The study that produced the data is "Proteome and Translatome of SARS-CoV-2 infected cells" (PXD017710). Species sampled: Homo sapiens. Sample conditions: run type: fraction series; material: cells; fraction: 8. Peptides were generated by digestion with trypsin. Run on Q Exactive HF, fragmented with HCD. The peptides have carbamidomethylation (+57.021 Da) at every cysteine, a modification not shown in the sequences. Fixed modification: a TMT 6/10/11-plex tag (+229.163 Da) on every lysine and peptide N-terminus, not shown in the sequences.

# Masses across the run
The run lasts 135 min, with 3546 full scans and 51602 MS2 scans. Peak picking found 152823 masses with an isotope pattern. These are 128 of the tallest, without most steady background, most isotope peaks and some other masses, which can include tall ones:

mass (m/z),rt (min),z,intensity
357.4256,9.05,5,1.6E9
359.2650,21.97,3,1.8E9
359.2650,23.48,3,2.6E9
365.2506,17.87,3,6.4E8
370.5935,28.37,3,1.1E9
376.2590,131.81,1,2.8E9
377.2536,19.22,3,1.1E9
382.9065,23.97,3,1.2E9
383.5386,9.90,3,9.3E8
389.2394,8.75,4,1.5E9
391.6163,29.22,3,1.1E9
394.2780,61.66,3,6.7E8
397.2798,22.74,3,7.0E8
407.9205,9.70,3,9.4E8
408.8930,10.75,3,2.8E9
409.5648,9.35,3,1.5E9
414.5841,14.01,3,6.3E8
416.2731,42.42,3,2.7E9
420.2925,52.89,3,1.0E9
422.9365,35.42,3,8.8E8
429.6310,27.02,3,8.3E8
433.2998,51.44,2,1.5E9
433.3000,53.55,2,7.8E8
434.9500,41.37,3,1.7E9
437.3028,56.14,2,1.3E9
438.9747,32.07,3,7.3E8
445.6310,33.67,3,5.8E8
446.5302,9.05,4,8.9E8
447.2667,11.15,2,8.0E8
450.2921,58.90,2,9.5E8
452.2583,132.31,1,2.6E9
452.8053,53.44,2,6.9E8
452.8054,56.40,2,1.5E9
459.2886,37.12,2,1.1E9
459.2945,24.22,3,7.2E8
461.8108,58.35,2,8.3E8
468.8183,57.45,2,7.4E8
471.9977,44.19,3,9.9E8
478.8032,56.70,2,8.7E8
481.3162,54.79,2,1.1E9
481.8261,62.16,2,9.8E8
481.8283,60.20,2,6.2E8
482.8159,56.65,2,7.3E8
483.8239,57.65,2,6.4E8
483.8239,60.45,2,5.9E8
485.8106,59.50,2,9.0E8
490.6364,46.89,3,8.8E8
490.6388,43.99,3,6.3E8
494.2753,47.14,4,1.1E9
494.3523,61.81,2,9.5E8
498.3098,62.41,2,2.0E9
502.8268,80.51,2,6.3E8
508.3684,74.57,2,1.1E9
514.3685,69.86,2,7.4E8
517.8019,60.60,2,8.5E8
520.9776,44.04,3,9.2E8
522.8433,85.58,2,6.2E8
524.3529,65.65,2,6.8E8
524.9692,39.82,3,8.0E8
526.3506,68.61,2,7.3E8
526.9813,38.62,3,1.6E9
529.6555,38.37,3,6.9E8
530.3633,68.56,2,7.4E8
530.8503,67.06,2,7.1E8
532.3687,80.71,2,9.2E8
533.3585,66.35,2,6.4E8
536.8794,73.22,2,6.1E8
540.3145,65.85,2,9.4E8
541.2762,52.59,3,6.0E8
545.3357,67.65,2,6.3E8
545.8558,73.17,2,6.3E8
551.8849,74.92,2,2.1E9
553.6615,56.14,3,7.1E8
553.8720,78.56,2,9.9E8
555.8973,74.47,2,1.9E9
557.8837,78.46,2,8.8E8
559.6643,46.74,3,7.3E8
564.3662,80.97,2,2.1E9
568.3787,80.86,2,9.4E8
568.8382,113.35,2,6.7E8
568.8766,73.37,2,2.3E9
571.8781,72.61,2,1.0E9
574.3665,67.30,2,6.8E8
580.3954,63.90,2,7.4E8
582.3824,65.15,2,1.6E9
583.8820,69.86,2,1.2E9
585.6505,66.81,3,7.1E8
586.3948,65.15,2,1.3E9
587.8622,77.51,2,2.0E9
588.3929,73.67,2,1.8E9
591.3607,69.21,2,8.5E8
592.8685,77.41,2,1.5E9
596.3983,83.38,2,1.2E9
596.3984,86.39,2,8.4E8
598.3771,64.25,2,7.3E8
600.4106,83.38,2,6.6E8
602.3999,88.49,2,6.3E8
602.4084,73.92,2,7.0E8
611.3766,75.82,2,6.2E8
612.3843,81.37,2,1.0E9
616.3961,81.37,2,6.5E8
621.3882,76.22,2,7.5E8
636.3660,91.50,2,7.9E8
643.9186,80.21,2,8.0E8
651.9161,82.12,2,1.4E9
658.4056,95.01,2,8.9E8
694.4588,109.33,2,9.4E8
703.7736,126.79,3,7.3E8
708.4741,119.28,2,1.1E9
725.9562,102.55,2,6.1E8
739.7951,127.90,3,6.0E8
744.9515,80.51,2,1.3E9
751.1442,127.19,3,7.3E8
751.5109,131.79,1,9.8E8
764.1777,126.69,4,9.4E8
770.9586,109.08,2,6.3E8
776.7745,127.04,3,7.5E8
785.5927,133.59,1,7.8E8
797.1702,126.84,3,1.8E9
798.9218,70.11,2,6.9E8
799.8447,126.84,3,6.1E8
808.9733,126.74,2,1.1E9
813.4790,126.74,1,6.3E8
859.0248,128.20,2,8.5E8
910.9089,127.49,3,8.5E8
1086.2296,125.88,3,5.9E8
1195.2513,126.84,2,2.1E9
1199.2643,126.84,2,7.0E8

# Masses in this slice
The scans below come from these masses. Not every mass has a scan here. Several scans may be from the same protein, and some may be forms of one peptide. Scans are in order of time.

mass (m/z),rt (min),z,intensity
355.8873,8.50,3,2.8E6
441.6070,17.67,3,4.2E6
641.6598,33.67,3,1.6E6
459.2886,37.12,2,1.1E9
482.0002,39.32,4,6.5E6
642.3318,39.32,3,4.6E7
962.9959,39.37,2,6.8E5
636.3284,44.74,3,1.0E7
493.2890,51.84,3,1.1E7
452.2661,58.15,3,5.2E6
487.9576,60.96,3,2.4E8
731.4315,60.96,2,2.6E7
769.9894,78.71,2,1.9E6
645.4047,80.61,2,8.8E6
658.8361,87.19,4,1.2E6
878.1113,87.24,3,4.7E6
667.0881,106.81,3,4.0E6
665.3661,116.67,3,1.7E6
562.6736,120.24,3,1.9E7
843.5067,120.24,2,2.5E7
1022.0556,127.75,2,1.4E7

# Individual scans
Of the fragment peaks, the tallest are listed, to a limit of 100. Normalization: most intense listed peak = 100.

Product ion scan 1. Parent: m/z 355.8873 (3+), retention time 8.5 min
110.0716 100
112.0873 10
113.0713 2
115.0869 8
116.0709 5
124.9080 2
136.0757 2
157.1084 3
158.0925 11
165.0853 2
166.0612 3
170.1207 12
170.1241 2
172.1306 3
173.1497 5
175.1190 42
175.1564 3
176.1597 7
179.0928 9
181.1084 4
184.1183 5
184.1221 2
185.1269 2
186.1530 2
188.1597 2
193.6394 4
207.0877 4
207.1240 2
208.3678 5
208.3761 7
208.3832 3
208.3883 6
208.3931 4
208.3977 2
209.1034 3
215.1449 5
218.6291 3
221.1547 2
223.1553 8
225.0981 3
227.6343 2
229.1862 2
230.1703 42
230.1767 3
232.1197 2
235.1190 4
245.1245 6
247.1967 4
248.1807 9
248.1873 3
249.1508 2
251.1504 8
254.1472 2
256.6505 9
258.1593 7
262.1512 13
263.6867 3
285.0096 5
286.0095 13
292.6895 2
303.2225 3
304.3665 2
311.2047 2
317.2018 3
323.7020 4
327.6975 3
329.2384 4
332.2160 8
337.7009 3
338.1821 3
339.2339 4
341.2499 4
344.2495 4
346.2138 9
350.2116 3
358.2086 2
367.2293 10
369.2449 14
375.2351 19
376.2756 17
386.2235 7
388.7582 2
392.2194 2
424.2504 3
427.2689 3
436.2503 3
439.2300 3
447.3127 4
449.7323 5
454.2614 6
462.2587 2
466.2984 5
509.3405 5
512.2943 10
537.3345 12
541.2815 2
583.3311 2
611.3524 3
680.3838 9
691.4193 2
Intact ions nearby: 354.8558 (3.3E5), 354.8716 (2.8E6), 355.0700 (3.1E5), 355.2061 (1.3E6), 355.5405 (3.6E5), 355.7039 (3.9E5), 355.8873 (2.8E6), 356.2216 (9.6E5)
Peak labels:
110.0716	imm. H
112.0873	imm. R-NH3
157.1084	y1-H2O
158.0925	y1-NH3
175.1190	y1
193.6394	b1²⁺
230.1703	whole tag
245.1245	y2-NH3
256.6505	y4²⁺
262.1512	y2
337.7009	b4-NH3²⁺
338.1821	internal HLS
346.2138	b4²⁺
350.2116	precursor-NH3³⁺
358.2086	y3-NH3
375.2351	y3
466.2984	b2-NH3
512.2943	y4
537.3345	b3-NH3
583.3311	y5
680.3838	y6
691.4193	b4
Candidates:
1) RPAHLSR: very high

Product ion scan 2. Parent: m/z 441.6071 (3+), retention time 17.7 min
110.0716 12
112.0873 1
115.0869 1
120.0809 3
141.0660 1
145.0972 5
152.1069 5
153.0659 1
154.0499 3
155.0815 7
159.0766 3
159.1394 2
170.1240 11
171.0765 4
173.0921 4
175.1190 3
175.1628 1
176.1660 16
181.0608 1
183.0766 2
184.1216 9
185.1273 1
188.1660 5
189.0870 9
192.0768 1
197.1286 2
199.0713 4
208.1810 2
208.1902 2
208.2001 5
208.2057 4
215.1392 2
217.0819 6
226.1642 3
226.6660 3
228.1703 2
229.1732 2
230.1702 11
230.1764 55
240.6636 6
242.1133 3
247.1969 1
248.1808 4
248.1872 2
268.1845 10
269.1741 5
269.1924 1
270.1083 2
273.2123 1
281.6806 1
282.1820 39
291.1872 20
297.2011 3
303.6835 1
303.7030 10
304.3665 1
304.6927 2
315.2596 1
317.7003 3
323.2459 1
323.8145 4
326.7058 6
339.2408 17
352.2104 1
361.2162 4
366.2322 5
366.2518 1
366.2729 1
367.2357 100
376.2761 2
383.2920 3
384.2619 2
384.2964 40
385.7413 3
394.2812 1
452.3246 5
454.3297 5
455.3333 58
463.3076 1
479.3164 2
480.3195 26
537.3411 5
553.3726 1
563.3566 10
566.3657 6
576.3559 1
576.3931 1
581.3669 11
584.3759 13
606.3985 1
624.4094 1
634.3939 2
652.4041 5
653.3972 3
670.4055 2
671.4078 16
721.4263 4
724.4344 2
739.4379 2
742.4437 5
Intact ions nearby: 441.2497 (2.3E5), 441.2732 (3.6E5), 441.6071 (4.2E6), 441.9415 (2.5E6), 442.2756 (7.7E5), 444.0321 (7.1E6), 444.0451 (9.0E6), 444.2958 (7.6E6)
Peak labels: -
Candidates: no confident match

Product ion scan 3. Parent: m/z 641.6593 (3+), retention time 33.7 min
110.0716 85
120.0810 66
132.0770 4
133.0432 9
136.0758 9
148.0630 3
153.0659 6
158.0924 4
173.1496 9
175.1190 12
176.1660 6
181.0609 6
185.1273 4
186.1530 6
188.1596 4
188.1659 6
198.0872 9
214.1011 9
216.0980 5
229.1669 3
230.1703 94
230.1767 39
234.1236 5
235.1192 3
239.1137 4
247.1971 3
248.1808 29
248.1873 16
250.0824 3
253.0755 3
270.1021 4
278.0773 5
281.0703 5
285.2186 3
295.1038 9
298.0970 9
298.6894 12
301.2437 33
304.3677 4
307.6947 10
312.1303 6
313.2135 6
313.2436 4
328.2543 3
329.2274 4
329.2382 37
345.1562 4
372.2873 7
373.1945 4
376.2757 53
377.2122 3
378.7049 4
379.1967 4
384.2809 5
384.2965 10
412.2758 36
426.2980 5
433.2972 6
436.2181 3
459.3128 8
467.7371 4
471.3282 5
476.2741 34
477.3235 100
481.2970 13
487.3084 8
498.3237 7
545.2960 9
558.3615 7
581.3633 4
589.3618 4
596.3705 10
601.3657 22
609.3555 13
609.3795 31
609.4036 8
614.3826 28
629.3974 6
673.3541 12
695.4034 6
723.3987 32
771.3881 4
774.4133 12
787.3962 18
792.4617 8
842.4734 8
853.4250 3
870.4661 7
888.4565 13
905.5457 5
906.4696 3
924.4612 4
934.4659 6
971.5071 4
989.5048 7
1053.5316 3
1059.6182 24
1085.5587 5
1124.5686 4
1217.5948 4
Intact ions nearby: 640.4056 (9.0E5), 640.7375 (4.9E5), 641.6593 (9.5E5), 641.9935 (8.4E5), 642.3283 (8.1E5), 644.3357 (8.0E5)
Peak labels:
110.0716	imm. H
120.0810	imm. F
133.0432	imm. C(cam)
198.0872	internal S[Dehydrated]Q
216.0980	internal TN
230.1703	whole tag
239.1137	internal HT
270.1021	internal CH-CO
298.0970	internal CH
298.6894	y3-H2O²⁺
301.2437	a1
307.6947	y3²⁺
312.1303	internal S[Dehydrated]QN
329.2382	b1
376.2757	y1
378.7049	y4-H2O²⁺
379.1967	y4-NH3²⁺
412.2758	b2-CH4SO
436.2181	y5-NH3²⁺
459.3128	y2-H2O
476.2741	b2
477.3235	y2
481.2970	b3-CH4SO
545.2960	b3
596.3705	y3-H2O
609.3555	b4-CH4SO
614.3826	y3
673.3541	b4
723.3987	b5-CH4SO
774.4133	y4
787.3962	b5
870.4661	b6-CH4SO
888.4565	y5
906.4696	a6
934.4659	b6
989.5048	y6
1085.5587	b8-CH4SO
Candidates:
1) VM[Oxidation]S[Dehydrated]QNFTNCHTK: high

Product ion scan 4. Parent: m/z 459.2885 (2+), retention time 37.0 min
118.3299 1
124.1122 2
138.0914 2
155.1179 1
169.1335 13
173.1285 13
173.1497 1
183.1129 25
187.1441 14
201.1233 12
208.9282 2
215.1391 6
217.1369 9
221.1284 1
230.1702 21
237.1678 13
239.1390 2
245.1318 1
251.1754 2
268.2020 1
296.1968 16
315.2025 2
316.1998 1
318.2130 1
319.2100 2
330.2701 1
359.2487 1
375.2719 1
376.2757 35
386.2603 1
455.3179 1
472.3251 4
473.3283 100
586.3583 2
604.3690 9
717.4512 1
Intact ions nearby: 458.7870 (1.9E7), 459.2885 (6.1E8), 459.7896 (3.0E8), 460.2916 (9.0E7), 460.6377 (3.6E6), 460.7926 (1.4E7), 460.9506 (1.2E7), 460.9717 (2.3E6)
Peak labels: -
Candidates: unknown

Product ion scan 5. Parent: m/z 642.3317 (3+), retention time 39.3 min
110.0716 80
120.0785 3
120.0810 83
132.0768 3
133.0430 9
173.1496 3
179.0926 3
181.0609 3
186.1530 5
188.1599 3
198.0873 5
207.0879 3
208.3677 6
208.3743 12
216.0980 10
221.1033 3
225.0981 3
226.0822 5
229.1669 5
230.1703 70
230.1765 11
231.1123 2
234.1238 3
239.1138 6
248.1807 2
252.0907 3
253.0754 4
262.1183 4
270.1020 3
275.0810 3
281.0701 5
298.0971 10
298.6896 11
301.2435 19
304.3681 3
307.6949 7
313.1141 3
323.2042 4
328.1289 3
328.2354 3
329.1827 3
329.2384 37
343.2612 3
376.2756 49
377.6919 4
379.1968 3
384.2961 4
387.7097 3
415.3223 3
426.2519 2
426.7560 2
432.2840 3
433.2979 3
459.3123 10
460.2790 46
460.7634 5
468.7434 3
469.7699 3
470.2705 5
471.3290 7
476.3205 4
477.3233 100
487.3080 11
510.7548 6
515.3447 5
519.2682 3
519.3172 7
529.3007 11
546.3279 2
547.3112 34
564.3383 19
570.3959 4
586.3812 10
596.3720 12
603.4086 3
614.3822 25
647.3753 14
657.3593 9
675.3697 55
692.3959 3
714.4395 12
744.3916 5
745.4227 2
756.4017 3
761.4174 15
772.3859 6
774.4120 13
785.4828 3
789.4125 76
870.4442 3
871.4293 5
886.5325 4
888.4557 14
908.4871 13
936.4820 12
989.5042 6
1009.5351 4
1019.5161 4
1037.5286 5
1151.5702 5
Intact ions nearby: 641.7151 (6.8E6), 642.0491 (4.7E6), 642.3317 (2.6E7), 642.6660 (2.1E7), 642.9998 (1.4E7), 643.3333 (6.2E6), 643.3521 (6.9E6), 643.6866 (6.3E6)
Against scan 3, this peptide measures about 2.02 Da heavier. Shared peaks include scan 3's b1, y1, y2, y3, y3²⁺, y4, y5 and y6. Moved by the same mass: that scan's b3 to 547.3112, b4 to 675.3697, b5 to 789.4125, b6 to 936.4820.
Peak labels:
110.0716	imm. H
120.0810	imm. F
133.0430	imm. C(cam)
198.0873	internal SQ-H2O
216.0980	internal SQ
221.1033	internal HT-H2O
230.1703	whole tag
234.1238	internal NF-CO
239.1138	internal HT
262.1183	internal NF
270.1020	internal CH-CO
275.0810	internal NC
298.0971	internal CH
298.6896	y3-H2O²⁺
301.2435	a1
307.6949	y3²⁺
329.2384	b1
376.2756	y1
379.1968	y4-NH3²⁺
387.7097	y4²⁺
432.2840	a2
459.3123	y2-H2O
460.2790	b2
477.3233	y2
519.3172	a3
529.3007	b3-H2O
547.3112	b3
596.3720	y3-H2O
614.3822	y3
647.3753	a4
657.3593	b4-H2O
675.3697	b4
756.4017	y4-H2O
761.4174	a5
772.3859	b5-NH3
774.4120	y4
789.4125	b5
870.4442	y5-H2O
871.4293	y5-NH3
888.4557	y5
908.4871	a6
936.4820	b6
989.5042	y6
1009.5351	a7
1019.5161	b7-H2O
1037.5286	b7
1151.5702	b8
Candidates:
1) VMSQNFTNCHTK: very high

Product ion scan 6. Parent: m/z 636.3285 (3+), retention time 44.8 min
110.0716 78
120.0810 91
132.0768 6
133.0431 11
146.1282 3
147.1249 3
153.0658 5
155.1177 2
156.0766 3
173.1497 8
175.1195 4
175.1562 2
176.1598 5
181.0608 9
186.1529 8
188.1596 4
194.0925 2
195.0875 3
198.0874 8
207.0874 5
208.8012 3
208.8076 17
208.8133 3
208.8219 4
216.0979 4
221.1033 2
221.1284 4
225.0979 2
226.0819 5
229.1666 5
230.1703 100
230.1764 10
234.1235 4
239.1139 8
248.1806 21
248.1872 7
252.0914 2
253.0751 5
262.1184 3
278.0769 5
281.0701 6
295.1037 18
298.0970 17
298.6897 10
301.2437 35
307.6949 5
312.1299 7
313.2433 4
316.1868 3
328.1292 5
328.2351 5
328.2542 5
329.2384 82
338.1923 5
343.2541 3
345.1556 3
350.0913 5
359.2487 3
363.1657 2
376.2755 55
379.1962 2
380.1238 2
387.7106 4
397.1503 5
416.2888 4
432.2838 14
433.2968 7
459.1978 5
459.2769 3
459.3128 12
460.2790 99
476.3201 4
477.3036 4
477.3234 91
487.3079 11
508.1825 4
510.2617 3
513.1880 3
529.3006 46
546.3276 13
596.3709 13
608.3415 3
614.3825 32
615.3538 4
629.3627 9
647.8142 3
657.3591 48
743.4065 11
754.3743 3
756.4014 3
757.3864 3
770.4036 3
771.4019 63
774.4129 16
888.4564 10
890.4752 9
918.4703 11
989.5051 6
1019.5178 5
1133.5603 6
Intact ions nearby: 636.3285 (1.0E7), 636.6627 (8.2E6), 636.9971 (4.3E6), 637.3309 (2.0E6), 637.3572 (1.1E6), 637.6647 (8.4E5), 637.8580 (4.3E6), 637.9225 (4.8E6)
Against scan 3, the neutral mass is about 15.99 Da lighter. Shared peaks include that scan's b1, y1, y2, y3, y3²⁺, y4, y5 and y6. Moved by the same mass: that scan's b2 to 460.2790, b3 to 529.3006, b4 to 657.3591, b5 to 771.4019, b6 to 918.4703.
Peak labels:
110.0716	imm. H
120.0810	imm. F
133.0431	imm. C(cam)
198.0874	internal S[Dehydrated]Q
216.0979	internal TN
221.1033	internal HT-H2O
230.1703	whole tag
234.1235	internal NF-CO
239.1139	internal HT
262.1184	internal NF
298.0970	internal CH
298.6897	y3-H2O²⁺
301.2437	a1
307.6949	y3²⁺
312.1299	internal S[Dehydrated]QN
329.2384	b1
345.1556	internal NFT-H2O
359.2487	y1-NH3
363.1657	internal NFT
376.2755	y1
379.1962	y4-NH3²⁺
387.7106	y4²⁺
432.2838	a2
459.1978	internal S[Dehydrated]QNF
459.3128	y2-H2O
460.2790	b2
477.3234	y2
513.1880	internal TNCH
529.3006	b3
596.3709	y3-H2O
614.3825	y3
629.3627	a4
657.3591	b4
743.4065	a5
754.3743	b5-NH3
756.4014	y4-H2O
757.3864	y4-NH3
771.4019	b5
774.4129	y4
888.4564	y5
890.4752	a6
918.4703	b6
989.5051	y6
1019.5178	b7
1133.5603	b8
Candidates:
1) VMS[Dehydrated]QNFTNCHTK: high

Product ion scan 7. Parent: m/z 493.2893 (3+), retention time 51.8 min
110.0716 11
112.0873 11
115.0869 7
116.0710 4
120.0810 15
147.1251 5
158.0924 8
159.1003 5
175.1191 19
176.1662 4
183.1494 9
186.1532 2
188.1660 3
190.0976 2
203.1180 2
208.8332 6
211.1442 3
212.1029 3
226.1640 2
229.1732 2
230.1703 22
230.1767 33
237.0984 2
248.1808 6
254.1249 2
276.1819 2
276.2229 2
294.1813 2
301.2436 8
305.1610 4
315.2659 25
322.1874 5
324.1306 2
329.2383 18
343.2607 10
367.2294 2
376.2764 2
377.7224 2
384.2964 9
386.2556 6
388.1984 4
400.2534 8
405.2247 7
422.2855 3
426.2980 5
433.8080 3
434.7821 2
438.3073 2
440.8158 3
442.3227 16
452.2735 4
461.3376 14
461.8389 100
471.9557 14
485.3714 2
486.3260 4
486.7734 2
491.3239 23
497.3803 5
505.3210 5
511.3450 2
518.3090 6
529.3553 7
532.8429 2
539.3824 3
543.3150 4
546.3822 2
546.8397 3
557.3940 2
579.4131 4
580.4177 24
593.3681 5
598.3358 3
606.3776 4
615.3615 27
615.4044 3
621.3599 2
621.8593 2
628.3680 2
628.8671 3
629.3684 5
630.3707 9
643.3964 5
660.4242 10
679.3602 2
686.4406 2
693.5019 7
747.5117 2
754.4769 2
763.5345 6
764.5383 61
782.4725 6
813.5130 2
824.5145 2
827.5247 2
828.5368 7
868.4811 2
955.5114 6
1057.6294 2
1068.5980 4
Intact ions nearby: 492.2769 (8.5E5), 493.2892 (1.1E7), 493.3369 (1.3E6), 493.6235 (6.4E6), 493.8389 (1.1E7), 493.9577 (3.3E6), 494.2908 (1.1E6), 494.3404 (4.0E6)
Peak labels:
112.0873	imm. R-NH3
120.0810	imm. F
158.0924	y1-NH3
175.1191	y1
230.1703	whole tag
301.2436	a1
305.1610	y2-NH3
322.1874	y2
329.2383	b1
400.2534	b5²⁺
405.2247	y3-CH4SO
442.3227	b2
471.9557	precursor-CH4SO³⁺
505.3210	b7²⁺
511.3450	b3-H2O
518.3090	y4-CH4SO
529.3553	b3
615.3615	y5-CH4SO
615.4044	a4
643.3964	b4
679.3602	y5
782.4725	b5-NH3
Candidates:
1) VLSNRPIM[Oxidation]FR: very high

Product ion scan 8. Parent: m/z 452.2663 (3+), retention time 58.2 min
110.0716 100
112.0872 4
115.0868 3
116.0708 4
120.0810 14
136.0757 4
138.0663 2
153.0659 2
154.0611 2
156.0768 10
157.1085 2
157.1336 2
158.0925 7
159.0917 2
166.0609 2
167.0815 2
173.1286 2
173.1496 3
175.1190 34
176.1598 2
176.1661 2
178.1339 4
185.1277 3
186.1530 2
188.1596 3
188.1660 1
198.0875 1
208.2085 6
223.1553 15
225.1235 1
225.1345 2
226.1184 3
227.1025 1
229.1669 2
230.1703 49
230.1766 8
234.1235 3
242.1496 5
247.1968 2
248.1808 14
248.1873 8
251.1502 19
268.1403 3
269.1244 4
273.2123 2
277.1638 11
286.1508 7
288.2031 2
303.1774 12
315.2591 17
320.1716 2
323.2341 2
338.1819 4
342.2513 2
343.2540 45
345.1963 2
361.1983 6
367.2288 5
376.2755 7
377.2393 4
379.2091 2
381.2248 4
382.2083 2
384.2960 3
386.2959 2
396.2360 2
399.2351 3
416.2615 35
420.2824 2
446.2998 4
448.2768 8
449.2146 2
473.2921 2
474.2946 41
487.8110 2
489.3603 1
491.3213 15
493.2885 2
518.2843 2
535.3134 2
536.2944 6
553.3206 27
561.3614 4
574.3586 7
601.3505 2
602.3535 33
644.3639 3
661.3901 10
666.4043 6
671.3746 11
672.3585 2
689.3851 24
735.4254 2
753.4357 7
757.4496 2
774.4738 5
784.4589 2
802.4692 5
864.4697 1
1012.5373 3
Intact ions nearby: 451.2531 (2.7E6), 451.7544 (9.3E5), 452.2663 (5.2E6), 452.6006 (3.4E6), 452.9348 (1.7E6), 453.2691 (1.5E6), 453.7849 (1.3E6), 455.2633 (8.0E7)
Peak labels:
110.0716	imm. H
112.0872	imm. R-NH3
157.1085	y1-H2O
158.0925	y1-NH3
175.1190	y1
223.1553	internal LH-CO
230.1703	whole tag
242.1496	internal LQ
251.1502	internal LH
277.1638	y4²⁺
286.1508	y2-NH3
303.1774	y2
315.2591	a1
338.1819	y8³⁺
343.2540	b1
379.2091	internal HLQ
399.2351	y3-NH3
416.2615	y3
446.2998	a2
474.2946	b2
535.3134	y4-H2O
536.2944	y4-NH3
553.3206	y4
574.3586	a3
602.3535	b3
661.3901	a4
666.4043	y5
671.3746	b4-H2O
672.3585	b4-NH3
689.3851	b4
735.4254	y6-H2O
753.4357	y6
774.4738	a5
784.4589	b5-H2O
802.4692	b5
864.4697	y7-NH3
1012.5373	y8
Candidates:
1) IMQSLHLQR: very high

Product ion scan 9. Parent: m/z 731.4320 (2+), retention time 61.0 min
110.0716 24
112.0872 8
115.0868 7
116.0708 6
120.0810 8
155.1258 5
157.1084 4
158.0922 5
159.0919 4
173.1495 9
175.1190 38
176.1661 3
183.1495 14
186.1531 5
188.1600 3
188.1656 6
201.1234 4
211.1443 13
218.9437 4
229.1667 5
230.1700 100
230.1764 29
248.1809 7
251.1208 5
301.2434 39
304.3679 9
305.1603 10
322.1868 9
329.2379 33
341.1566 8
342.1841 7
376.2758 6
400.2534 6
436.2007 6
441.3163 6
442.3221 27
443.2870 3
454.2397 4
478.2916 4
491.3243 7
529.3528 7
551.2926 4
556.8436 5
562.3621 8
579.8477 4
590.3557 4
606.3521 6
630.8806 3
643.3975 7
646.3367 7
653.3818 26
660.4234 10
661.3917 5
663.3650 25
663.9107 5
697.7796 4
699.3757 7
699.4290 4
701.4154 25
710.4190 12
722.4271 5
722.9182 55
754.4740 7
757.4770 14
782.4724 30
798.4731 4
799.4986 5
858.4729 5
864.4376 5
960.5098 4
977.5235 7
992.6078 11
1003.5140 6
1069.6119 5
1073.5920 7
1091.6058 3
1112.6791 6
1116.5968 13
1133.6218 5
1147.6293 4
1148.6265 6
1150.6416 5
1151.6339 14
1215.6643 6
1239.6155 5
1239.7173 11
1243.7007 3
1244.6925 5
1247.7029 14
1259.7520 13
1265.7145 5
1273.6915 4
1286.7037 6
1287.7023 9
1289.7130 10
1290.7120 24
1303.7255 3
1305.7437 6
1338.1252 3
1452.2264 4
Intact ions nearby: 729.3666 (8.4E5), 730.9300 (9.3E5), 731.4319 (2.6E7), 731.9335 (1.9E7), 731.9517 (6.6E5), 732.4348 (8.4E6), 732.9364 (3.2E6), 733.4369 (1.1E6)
Compared with scan 7, the neutral mass is about 16.00 Da lighter. Shared peaks include scan 7's b1, b2, b3, b4, b5²⁺, y1 and y2. Shifted by that mass: scan 7's y5 to 663.3650.
Peak labels:
112.0872	imm. R-NH3
120.0810	imm. F
157.1084	y1-H2O
158.0922	y1-NH3
175.1190	y1
230.1700	whole tag
301.2434	a1
305.1603	y2-NH3
322.1868	y2
329.2379	b1
342.1841	internal PIM
400.2534	b5²⁺
436.2007	y3-NH3
442.3221	b2
529.3528	b3
643.3975	b4
646.3367	y5-NH3
663.3650	y5
722.4271	precursor-H2O²⁺
722.9182	precursor-NH3²⁺
782.4724	b5-NH3
799.4986	b5
992.6078	b7-NH3
1003.5140	y8-NH3
1116.5968	y9-NH3
1133.6218	y9
Candidates:
1) VLSNRPIMFR: very high

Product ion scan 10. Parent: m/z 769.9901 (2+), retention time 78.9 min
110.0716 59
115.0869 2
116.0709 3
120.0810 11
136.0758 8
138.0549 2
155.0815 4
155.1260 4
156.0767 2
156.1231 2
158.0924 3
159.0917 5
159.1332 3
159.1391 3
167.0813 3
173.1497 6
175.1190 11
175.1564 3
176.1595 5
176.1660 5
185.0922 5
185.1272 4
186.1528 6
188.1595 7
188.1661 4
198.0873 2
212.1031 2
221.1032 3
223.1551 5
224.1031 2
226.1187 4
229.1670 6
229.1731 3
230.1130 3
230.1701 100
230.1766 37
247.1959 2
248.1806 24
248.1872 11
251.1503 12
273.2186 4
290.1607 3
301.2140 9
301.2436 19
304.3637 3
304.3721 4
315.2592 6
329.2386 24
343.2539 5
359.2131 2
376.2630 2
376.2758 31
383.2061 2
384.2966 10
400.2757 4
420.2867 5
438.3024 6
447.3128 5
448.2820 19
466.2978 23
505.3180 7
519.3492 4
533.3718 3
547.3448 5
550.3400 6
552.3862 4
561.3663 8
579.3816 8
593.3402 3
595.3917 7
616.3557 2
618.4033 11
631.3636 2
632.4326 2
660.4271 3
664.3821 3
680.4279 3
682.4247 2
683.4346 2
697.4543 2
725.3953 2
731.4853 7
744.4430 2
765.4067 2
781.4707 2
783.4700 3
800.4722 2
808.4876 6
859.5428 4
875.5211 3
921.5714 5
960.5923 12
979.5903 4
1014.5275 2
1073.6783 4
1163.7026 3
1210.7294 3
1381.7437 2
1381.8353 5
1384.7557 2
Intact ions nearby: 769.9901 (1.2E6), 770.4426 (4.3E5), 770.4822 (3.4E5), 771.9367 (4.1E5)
Peak labels:
110.0716	imm. H
230.1701	whole tag
301.2436	a1
329.2386	b1
376.2758	y1
438.3024	a2
448.2820	b2-H2O
466.2978	b2
505.3180	y2
561.3663	b3-H2O
579.3816	b3
618.4033	y3
680.4279	b4
731.4853	y4
808.4876	b5
859.5428	y5
921.5714	b6
960.5923	y6
1073.6783	y7
1163.7026	b8
1210.7294	y8
Candidates:
1) VHLTQLLEK: very high

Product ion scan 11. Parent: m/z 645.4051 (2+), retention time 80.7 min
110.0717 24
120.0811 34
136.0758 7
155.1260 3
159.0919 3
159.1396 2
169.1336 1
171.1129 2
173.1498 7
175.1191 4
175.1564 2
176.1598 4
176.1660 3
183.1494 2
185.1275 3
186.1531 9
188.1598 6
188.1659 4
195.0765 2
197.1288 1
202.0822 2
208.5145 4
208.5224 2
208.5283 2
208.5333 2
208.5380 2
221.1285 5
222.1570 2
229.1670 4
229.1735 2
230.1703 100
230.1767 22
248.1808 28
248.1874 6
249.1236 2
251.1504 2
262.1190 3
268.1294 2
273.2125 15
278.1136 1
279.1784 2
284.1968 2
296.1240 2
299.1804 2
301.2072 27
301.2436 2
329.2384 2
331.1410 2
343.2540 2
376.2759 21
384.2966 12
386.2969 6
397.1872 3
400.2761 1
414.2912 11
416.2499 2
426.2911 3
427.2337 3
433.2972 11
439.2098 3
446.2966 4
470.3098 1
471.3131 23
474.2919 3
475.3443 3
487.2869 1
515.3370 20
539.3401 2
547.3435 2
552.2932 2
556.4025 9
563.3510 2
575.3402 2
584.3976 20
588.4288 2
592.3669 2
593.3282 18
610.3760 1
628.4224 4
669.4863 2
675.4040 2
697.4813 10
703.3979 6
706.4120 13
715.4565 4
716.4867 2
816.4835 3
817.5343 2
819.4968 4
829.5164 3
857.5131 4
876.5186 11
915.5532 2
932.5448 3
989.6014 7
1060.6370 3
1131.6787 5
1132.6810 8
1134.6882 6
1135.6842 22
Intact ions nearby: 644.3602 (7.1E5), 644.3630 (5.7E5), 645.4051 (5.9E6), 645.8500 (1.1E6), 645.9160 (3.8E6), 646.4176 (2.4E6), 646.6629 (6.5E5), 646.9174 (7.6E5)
Peak labels:
230.1703	whole tag
273.2125	a1
284.1968	internal LGL
301.2072	b1
331.1410	internal LCG
376.2759	y1
386.2969	a2
414.2912	b2
433.2972	y2
471.3131	b3
556.4025	a4
584.3976	b4
593.3282	y3
669.4863	a5
697.4813	b5
706.4120	y4
819.4968	y5
829.5164	a6
857.5131	b6
876.5186	y6
989.6014	y7
Candidates:
1) ALGLLCGK: very high

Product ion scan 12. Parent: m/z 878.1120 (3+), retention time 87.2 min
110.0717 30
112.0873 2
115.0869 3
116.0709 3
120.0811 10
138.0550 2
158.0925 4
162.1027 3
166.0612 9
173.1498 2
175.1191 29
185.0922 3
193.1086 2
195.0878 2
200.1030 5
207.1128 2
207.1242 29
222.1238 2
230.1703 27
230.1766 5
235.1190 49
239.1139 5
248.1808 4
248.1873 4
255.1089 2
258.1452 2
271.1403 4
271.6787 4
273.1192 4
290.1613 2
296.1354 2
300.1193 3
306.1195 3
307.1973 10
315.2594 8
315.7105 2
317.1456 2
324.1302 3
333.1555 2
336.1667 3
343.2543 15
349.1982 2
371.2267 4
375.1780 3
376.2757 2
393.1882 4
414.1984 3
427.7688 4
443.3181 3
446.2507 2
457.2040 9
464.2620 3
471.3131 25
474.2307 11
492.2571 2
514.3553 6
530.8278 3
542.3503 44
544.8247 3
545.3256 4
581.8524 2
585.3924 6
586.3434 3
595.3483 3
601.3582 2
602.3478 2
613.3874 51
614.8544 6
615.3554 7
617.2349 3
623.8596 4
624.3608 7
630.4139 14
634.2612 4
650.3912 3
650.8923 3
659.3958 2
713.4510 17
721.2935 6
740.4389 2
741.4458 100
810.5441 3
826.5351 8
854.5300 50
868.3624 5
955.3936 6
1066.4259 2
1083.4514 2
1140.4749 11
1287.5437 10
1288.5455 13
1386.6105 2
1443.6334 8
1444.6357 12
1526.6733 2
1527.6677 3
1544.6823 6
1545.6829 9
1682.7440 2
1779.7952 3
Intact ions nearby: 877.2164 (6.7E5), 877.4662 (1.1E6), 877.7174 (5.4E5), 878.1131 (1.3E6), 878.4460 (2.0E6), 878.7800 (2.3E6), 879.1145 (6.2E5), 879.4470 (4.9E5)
Peak labels:
110.0717	imm. H
112.0873	imm. R-NH3
120.0811	imm. F
158.0925	y1-NH3
175.1191	y1
185.0922	internal PS
200.1030	internal QA
207.1242	internal PH-CO
230.1703	whole tag
235.1190	internal PH
239.1139	internal HT
258.1452	internal TGV
271.1403	internal QAA
273.1192	y2-NH3
296.1354	internal HTG
300.1193	internal PSD
315.2594	a1
333.1555	internal FGQ
336.1667	internal PHT
343.2543	b1
393.1882	internal PHTG
443.3181	a2
457.2040	y4-NH3
471.3131	b2
474.2307	y4
492.2571	internal PHTGV
514.3553	a3
542.3503	b3
544.8247	b8²⁺
545.3256	b8²⁺+i
585.3924	a4
586.3434	b9-H2O²⁺
595.3483	b9²⁺
613.3874	b4
614.8544	b10-H2O²⁺
615.3554	b10-H2O²⁺+i
617.2349	y5-NH3
623.8596	b10²⁺
634.2612	y5
713.4510	a5
721.2935	y6
741.4458	b5
826.5351	a6
854.5300	b6
868.3624	y7
955.3936	y8
1066.4259	y9-NH3
1083.4514	y9
1140.4749	y10
1287.5437	y11
1288.5455	y11+i
1386.6105	y12
1443.6334	y13
1444.6357	y13+i
1526.6733	y14-H2O
1527.6677	y14-NH3
1544.6823	y14
1545.6829	y14+i
Candidates:
1) LQAAQLPHTGVFGQSFSCPSDR: very high

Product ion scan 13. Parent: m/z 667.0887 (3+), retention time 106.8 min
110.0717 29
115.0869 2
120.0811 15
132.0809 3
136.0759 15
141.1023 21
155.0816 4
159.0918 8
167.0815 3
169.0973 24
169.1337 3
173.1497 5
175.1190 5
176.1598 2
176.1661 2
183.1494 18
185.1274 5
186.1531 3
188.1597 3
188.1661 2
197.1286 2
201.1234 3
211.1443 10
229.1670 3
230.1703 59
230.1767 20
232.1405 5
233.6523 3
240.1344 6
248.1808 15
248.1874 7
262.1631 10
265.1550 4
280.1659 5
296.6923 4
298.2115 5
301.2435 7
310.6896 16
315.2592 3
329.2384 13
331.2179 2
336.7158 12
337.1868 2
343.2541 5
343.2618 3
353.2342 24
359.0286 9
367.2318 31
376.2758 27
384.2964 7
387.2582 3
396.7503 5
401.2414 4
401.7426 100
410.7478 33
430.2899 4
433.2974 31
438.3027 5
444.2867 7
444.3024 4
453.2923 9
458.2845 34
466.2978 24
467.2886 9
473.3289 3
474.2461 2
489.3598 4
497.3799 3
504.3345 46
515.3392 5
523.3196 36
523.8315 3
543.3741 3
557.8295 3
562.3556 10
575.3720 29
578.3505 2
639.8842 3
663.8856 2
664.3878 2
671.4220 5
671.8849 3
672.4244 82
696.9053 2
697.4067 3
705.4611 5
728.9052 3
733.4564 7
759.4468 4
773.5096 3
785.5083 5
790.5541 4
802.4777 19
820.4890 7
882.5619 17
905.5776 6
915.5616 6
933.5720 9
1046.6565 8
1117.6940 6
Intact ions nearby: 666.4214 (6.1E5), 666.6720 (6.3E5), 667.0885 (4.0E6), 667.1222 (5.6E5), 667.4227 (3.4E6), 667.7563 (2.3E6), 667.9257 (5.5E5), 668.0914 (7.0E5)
Peak labels:
110.0717	imm. H
141.1023	internal AP-CO
155.0816	internal GP
169.0973	internal AP
183.1494	internal PL-CO
185.1274	internal LA
201.1234	internal LS
211.1443	internal PL
230.1703	whole tag
233.6523	b2²⁺
240.1344	internal PAA
262.1631	b3²⁺
298.2115	internal LLA
301.2435	a1
310.6896	b4²⁺
329.2384	b1
336.7158	y5²⁺
367.2318	b5²⁺
376.2758	y1
401.7426	b6-H2O²⁺
410.7478	b6²⁺
433.2974	y2
438.3027	a2
458.2845	b7-H2O²⁺
466.2978	b2
467.2886	b7²⁺
504.3345	y3
523.3196	b3
523.8315	b8²⁺
575.3720	y4
672.4244	y5
705.4611	a5
733.4564	b5
785.5083	y6
802.4777	b6-H2O
820.4890	b6
882.5619	y7
905.5776	a7
915.5616	b7-H2O
933.5720	b7
1046.6565	b8
1117.6940	b9
Candidates:
1) VHGPLSLLAPLPAAGK: very high

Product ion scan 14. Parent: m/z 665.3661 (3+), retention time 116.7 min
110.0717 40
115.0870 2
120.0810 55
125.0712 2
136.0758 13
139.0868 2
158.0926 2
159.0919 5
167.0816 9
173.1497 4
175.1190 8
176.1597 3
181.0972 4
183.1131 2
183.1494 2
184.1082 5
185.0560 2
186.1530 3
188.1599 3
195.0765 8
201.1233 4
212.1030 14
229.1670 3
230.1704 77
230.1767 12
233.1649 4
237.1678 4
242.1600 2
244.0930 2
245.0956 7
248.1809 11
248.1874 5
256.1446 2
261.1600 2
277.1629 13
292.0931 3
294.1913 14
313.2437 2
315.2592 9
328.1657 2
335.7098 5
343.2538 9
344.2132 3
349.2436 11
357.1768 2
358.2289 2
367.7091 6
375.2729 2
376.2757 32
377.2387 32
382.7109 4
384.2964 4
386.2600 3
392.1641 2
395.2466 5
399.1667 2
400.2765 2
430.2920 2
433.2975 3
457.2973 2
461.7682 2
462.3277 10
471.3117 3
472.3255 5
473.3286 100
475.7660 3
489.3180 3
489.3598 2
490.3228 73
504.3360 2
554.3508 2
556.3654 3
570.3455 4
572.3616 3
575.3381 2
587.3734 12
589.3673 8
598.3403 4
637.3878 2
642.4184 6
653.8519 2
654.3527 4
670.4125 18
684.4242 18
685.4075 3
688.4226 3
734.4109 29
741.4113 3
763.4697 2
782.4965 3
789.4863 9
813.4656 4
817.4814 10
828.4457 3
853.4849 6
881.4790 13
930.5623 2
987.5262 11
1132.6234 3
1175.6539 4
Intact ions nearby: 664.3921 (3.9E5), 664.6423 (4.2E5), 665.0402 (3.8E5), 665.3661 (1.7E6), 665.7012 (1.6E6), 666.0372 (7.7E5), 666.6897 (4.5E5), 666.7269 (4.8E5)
Peak labels:
120.0810	imm. F
183.1131	internal LS-H2O
184.1082	internal NP-CO
201.1233	internal LS
212.1030	internal NP
230.1704	whole tag
233.1649	internal FL-CO
237.1678	y2²⁺
245.0956	internal PM[Oxidation]
261.1600	internal FL
294.1913	y3²⁺
349.2436	a1
376.2757	y1
377.2387	b1
392.1641	internal PM[Oxidation]F
462.3277	a2
473.3286	y2
490.3228	b2
570.3455	y3-NH3
587.3734	b3
670.4125	b4-CH4SO
684.4242	y4
734.4109	b4
817.4814	b5-CH4SO
853.4849	a5
881.4790	b5
930.5623	b6-CH4SO
1132.6234	b8-CH4SO
Candidates:
1) FLPM[Oxidation]FLSDNPNPK: very high
Likely co-fragmented peptide: NLVEQHIQDIVVHYTFNK, 4+, precursor 664.62. Ions: b2 457.2973, b3 556.3654, y3 637.3878, b4 685.4075, b5 813.4656

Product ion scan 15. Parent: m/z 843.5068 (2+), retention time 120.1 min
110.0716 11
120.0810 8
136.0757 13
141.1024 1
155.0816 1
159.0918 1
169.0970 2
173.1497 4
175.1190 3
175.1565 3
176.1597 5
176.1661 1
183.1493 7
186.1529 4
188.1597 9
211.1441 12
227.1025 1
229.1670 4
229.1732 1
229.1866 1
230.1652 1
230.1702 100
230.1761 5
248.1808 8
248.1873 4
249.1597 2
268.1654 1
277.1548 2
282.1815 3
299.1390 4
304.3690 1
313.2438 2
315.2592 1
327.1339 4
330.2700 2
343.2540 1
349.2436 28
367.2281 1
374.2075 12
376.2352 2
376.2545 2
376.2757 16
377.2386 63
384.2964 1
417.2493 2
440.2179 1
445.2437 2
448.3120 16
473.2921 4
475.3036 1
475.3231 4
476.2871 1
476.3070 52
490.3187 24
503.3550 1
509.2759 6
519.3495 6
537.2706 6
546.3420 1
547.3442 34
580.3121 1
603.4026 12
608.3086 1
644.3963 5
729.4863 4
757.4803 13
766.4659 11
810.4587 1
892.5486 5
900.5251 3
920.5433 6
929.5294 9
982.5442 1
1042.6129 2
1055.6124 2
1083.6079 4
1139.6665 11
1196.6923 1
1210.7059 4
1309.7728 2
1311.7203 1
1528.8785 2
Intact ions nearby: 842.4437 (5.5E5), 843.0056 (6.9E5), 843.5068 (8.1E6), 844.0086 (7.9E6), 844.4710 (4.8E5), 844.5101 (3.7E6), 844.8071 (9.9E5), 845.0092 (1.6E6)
Peak labels:
120.0810	imm. F
136.0757	imm. Y
141.1024	internal AP-CO
169.0970	internal AP
183.1493	internal PL-CO
211.1441	internal PL
230.1702	whole tag
249.1597	internal LY-CO
268.1654	internal VAP
277.1548	internal LY
282.1815	internal APL
299.1390	internal YY-CO
327.1339	internal YY
349.2436	a1
374.2075	internal PLY
376.2757	y1
377.2386	b1
440.2179	internal LYY
445.2437	internal APLY
448.3120	a2
473.2921	y2-NH3
476.3070	b2
490.3187	y2
519.3495	a3
537.2706	internal PLYY
547.3442	b3
603.4026	y3
644.3963	b4
729.4863	a5
757.4803	b5
766.4659	y4
892.5486	a6
920.5433	b6
929.5294	y5
1042.6129	y6
1055.6124	a7
1083.6079	b7
1139.6665	y7
1196.6923	b8
1210.7059	y8
1309.7728	y9
Candidates:
1) FVAPLYYINK: very high

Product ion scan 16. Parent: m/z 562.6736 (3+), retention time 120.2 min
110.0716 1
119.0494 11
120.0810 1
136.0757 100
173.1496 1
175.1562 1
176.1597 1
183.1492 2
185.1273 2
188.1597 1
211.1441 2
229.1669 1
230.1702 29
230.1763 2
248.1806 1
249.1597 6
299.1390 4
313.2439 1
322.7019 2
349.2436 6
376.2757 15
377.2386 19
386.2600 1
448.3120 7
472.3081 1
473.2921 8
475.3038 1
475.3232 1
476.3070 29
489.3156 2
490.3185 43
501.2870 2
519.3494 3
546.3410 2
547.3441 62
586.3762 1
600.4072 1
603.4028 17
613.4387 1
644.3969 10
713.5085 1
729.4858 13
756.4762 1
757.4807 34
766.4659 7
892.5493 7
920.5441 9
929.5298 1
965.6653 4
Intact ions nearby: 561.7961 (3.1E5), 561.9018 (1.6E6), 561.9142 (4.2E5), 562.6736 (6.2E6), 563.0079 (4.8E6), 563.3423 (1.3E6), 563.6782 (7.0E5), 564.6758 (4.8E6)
Same neutral mass as scan 15, at another charge and at about the same time. Shared peaks include scan 15's b4, b5, b6, y1, y2, y3, y4 and y5.
Peak labels:
120.0810	imm. F
136.0757	imm. Y
183.1492	internal PL-CO
211.1441	internal PL
230.1702	whole tag
349.2436	a1
376.2757	y1
377.2386	b1
448.3120	a2
472.3081	y2-H2O
473.2921	y2-NH3
476.3070	b2
490.3185	y2
519.3494	a3
547.3441	b3
586.3762	y3-NH3
603.4028	y3
644.3969	b4
729.4858	a5
757.4807	b5
766.4659	y4
892.5493	a6
920.5441	b6
929.5298	y5
Candidates:
1) FVAPLYYINK: very high

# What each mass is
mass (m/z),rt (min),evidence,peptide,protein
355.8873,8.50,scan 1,RPAHLSR,ZNF579
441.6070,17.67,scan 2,no label,-
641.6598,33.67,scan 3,VM[Oxidation]S[Dehydrated]QNFTNCHTK,G3BP1
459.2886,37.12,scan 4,no label,-
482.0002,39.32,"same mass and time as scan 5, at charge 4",VMSQNFTNCHTK,G3BP1
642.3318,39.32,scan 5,VMSQNFTNCHTK,G3BP1
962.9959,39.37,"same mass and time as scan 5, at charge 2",VMSQNFTNCHTK,G3BP1
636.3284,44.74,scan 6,VMS[Dehydrated]QNFTNCHTK,G3BP1
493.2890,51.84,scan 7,VLSNRPIM[Oxidation]FR,G3BP1
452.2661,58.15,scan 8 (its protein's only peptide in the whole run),IMQSLHLQR,ARHGAP12 (rests on one peptide)
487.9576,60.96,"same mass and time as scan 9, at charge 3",VLSNRPIMFR,G3BP1
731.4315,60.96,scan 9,VLSNRPIMFR,G3BP1
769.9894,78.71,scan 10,VHLTQLLEK,PHYHIPL
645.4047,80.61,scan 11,ALGLLCGK,NPC1
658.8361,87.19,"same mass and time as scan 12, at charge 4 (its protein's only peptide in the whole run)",LQAAQLPHTGVFGQSFSCPSDR,CD68 (rests on one peptide)
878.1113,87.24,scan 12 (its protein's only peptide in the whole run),LQAAQLPHTGVFGQSFSCPSDR,CD68 (rests on one peptide)
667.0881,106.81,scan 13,VHGPLSLLAPLPAAGK,ZNF579
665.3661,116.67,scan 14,FLPM[Oxidation]FLSDNPNPK,NPC1
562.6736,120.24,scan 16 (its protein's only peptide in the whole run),FVAPLYYINK,SLC26A2 (rests on one peptide)
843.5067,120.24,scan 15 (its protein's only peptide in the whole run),FVAPLYYINK,SLC26A2 (rests on one peptide)
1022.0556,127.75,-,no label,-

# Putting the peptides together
- Scans 1 and 13: 2 peptides of Zinc finger protein 579 (ZNF579, Q8NAF0). These scans cover residues 83-89 and 319-334 of its 562 residues.
- Scans 3, 5, 6, 7 and 9: 2 peptides of Ras GTPase-activating protein-binding protein 1 (G3BP1, Q13283). These scans cover residues 65-76 and 394-403 of its 466 residues.
- Scans 11 and 14: 2 peptides of NPC intracellular cholesterol transporter 1 (NPC1, O15118). These scans cover residues 172-179 and 998-1010 of its 1278 residues.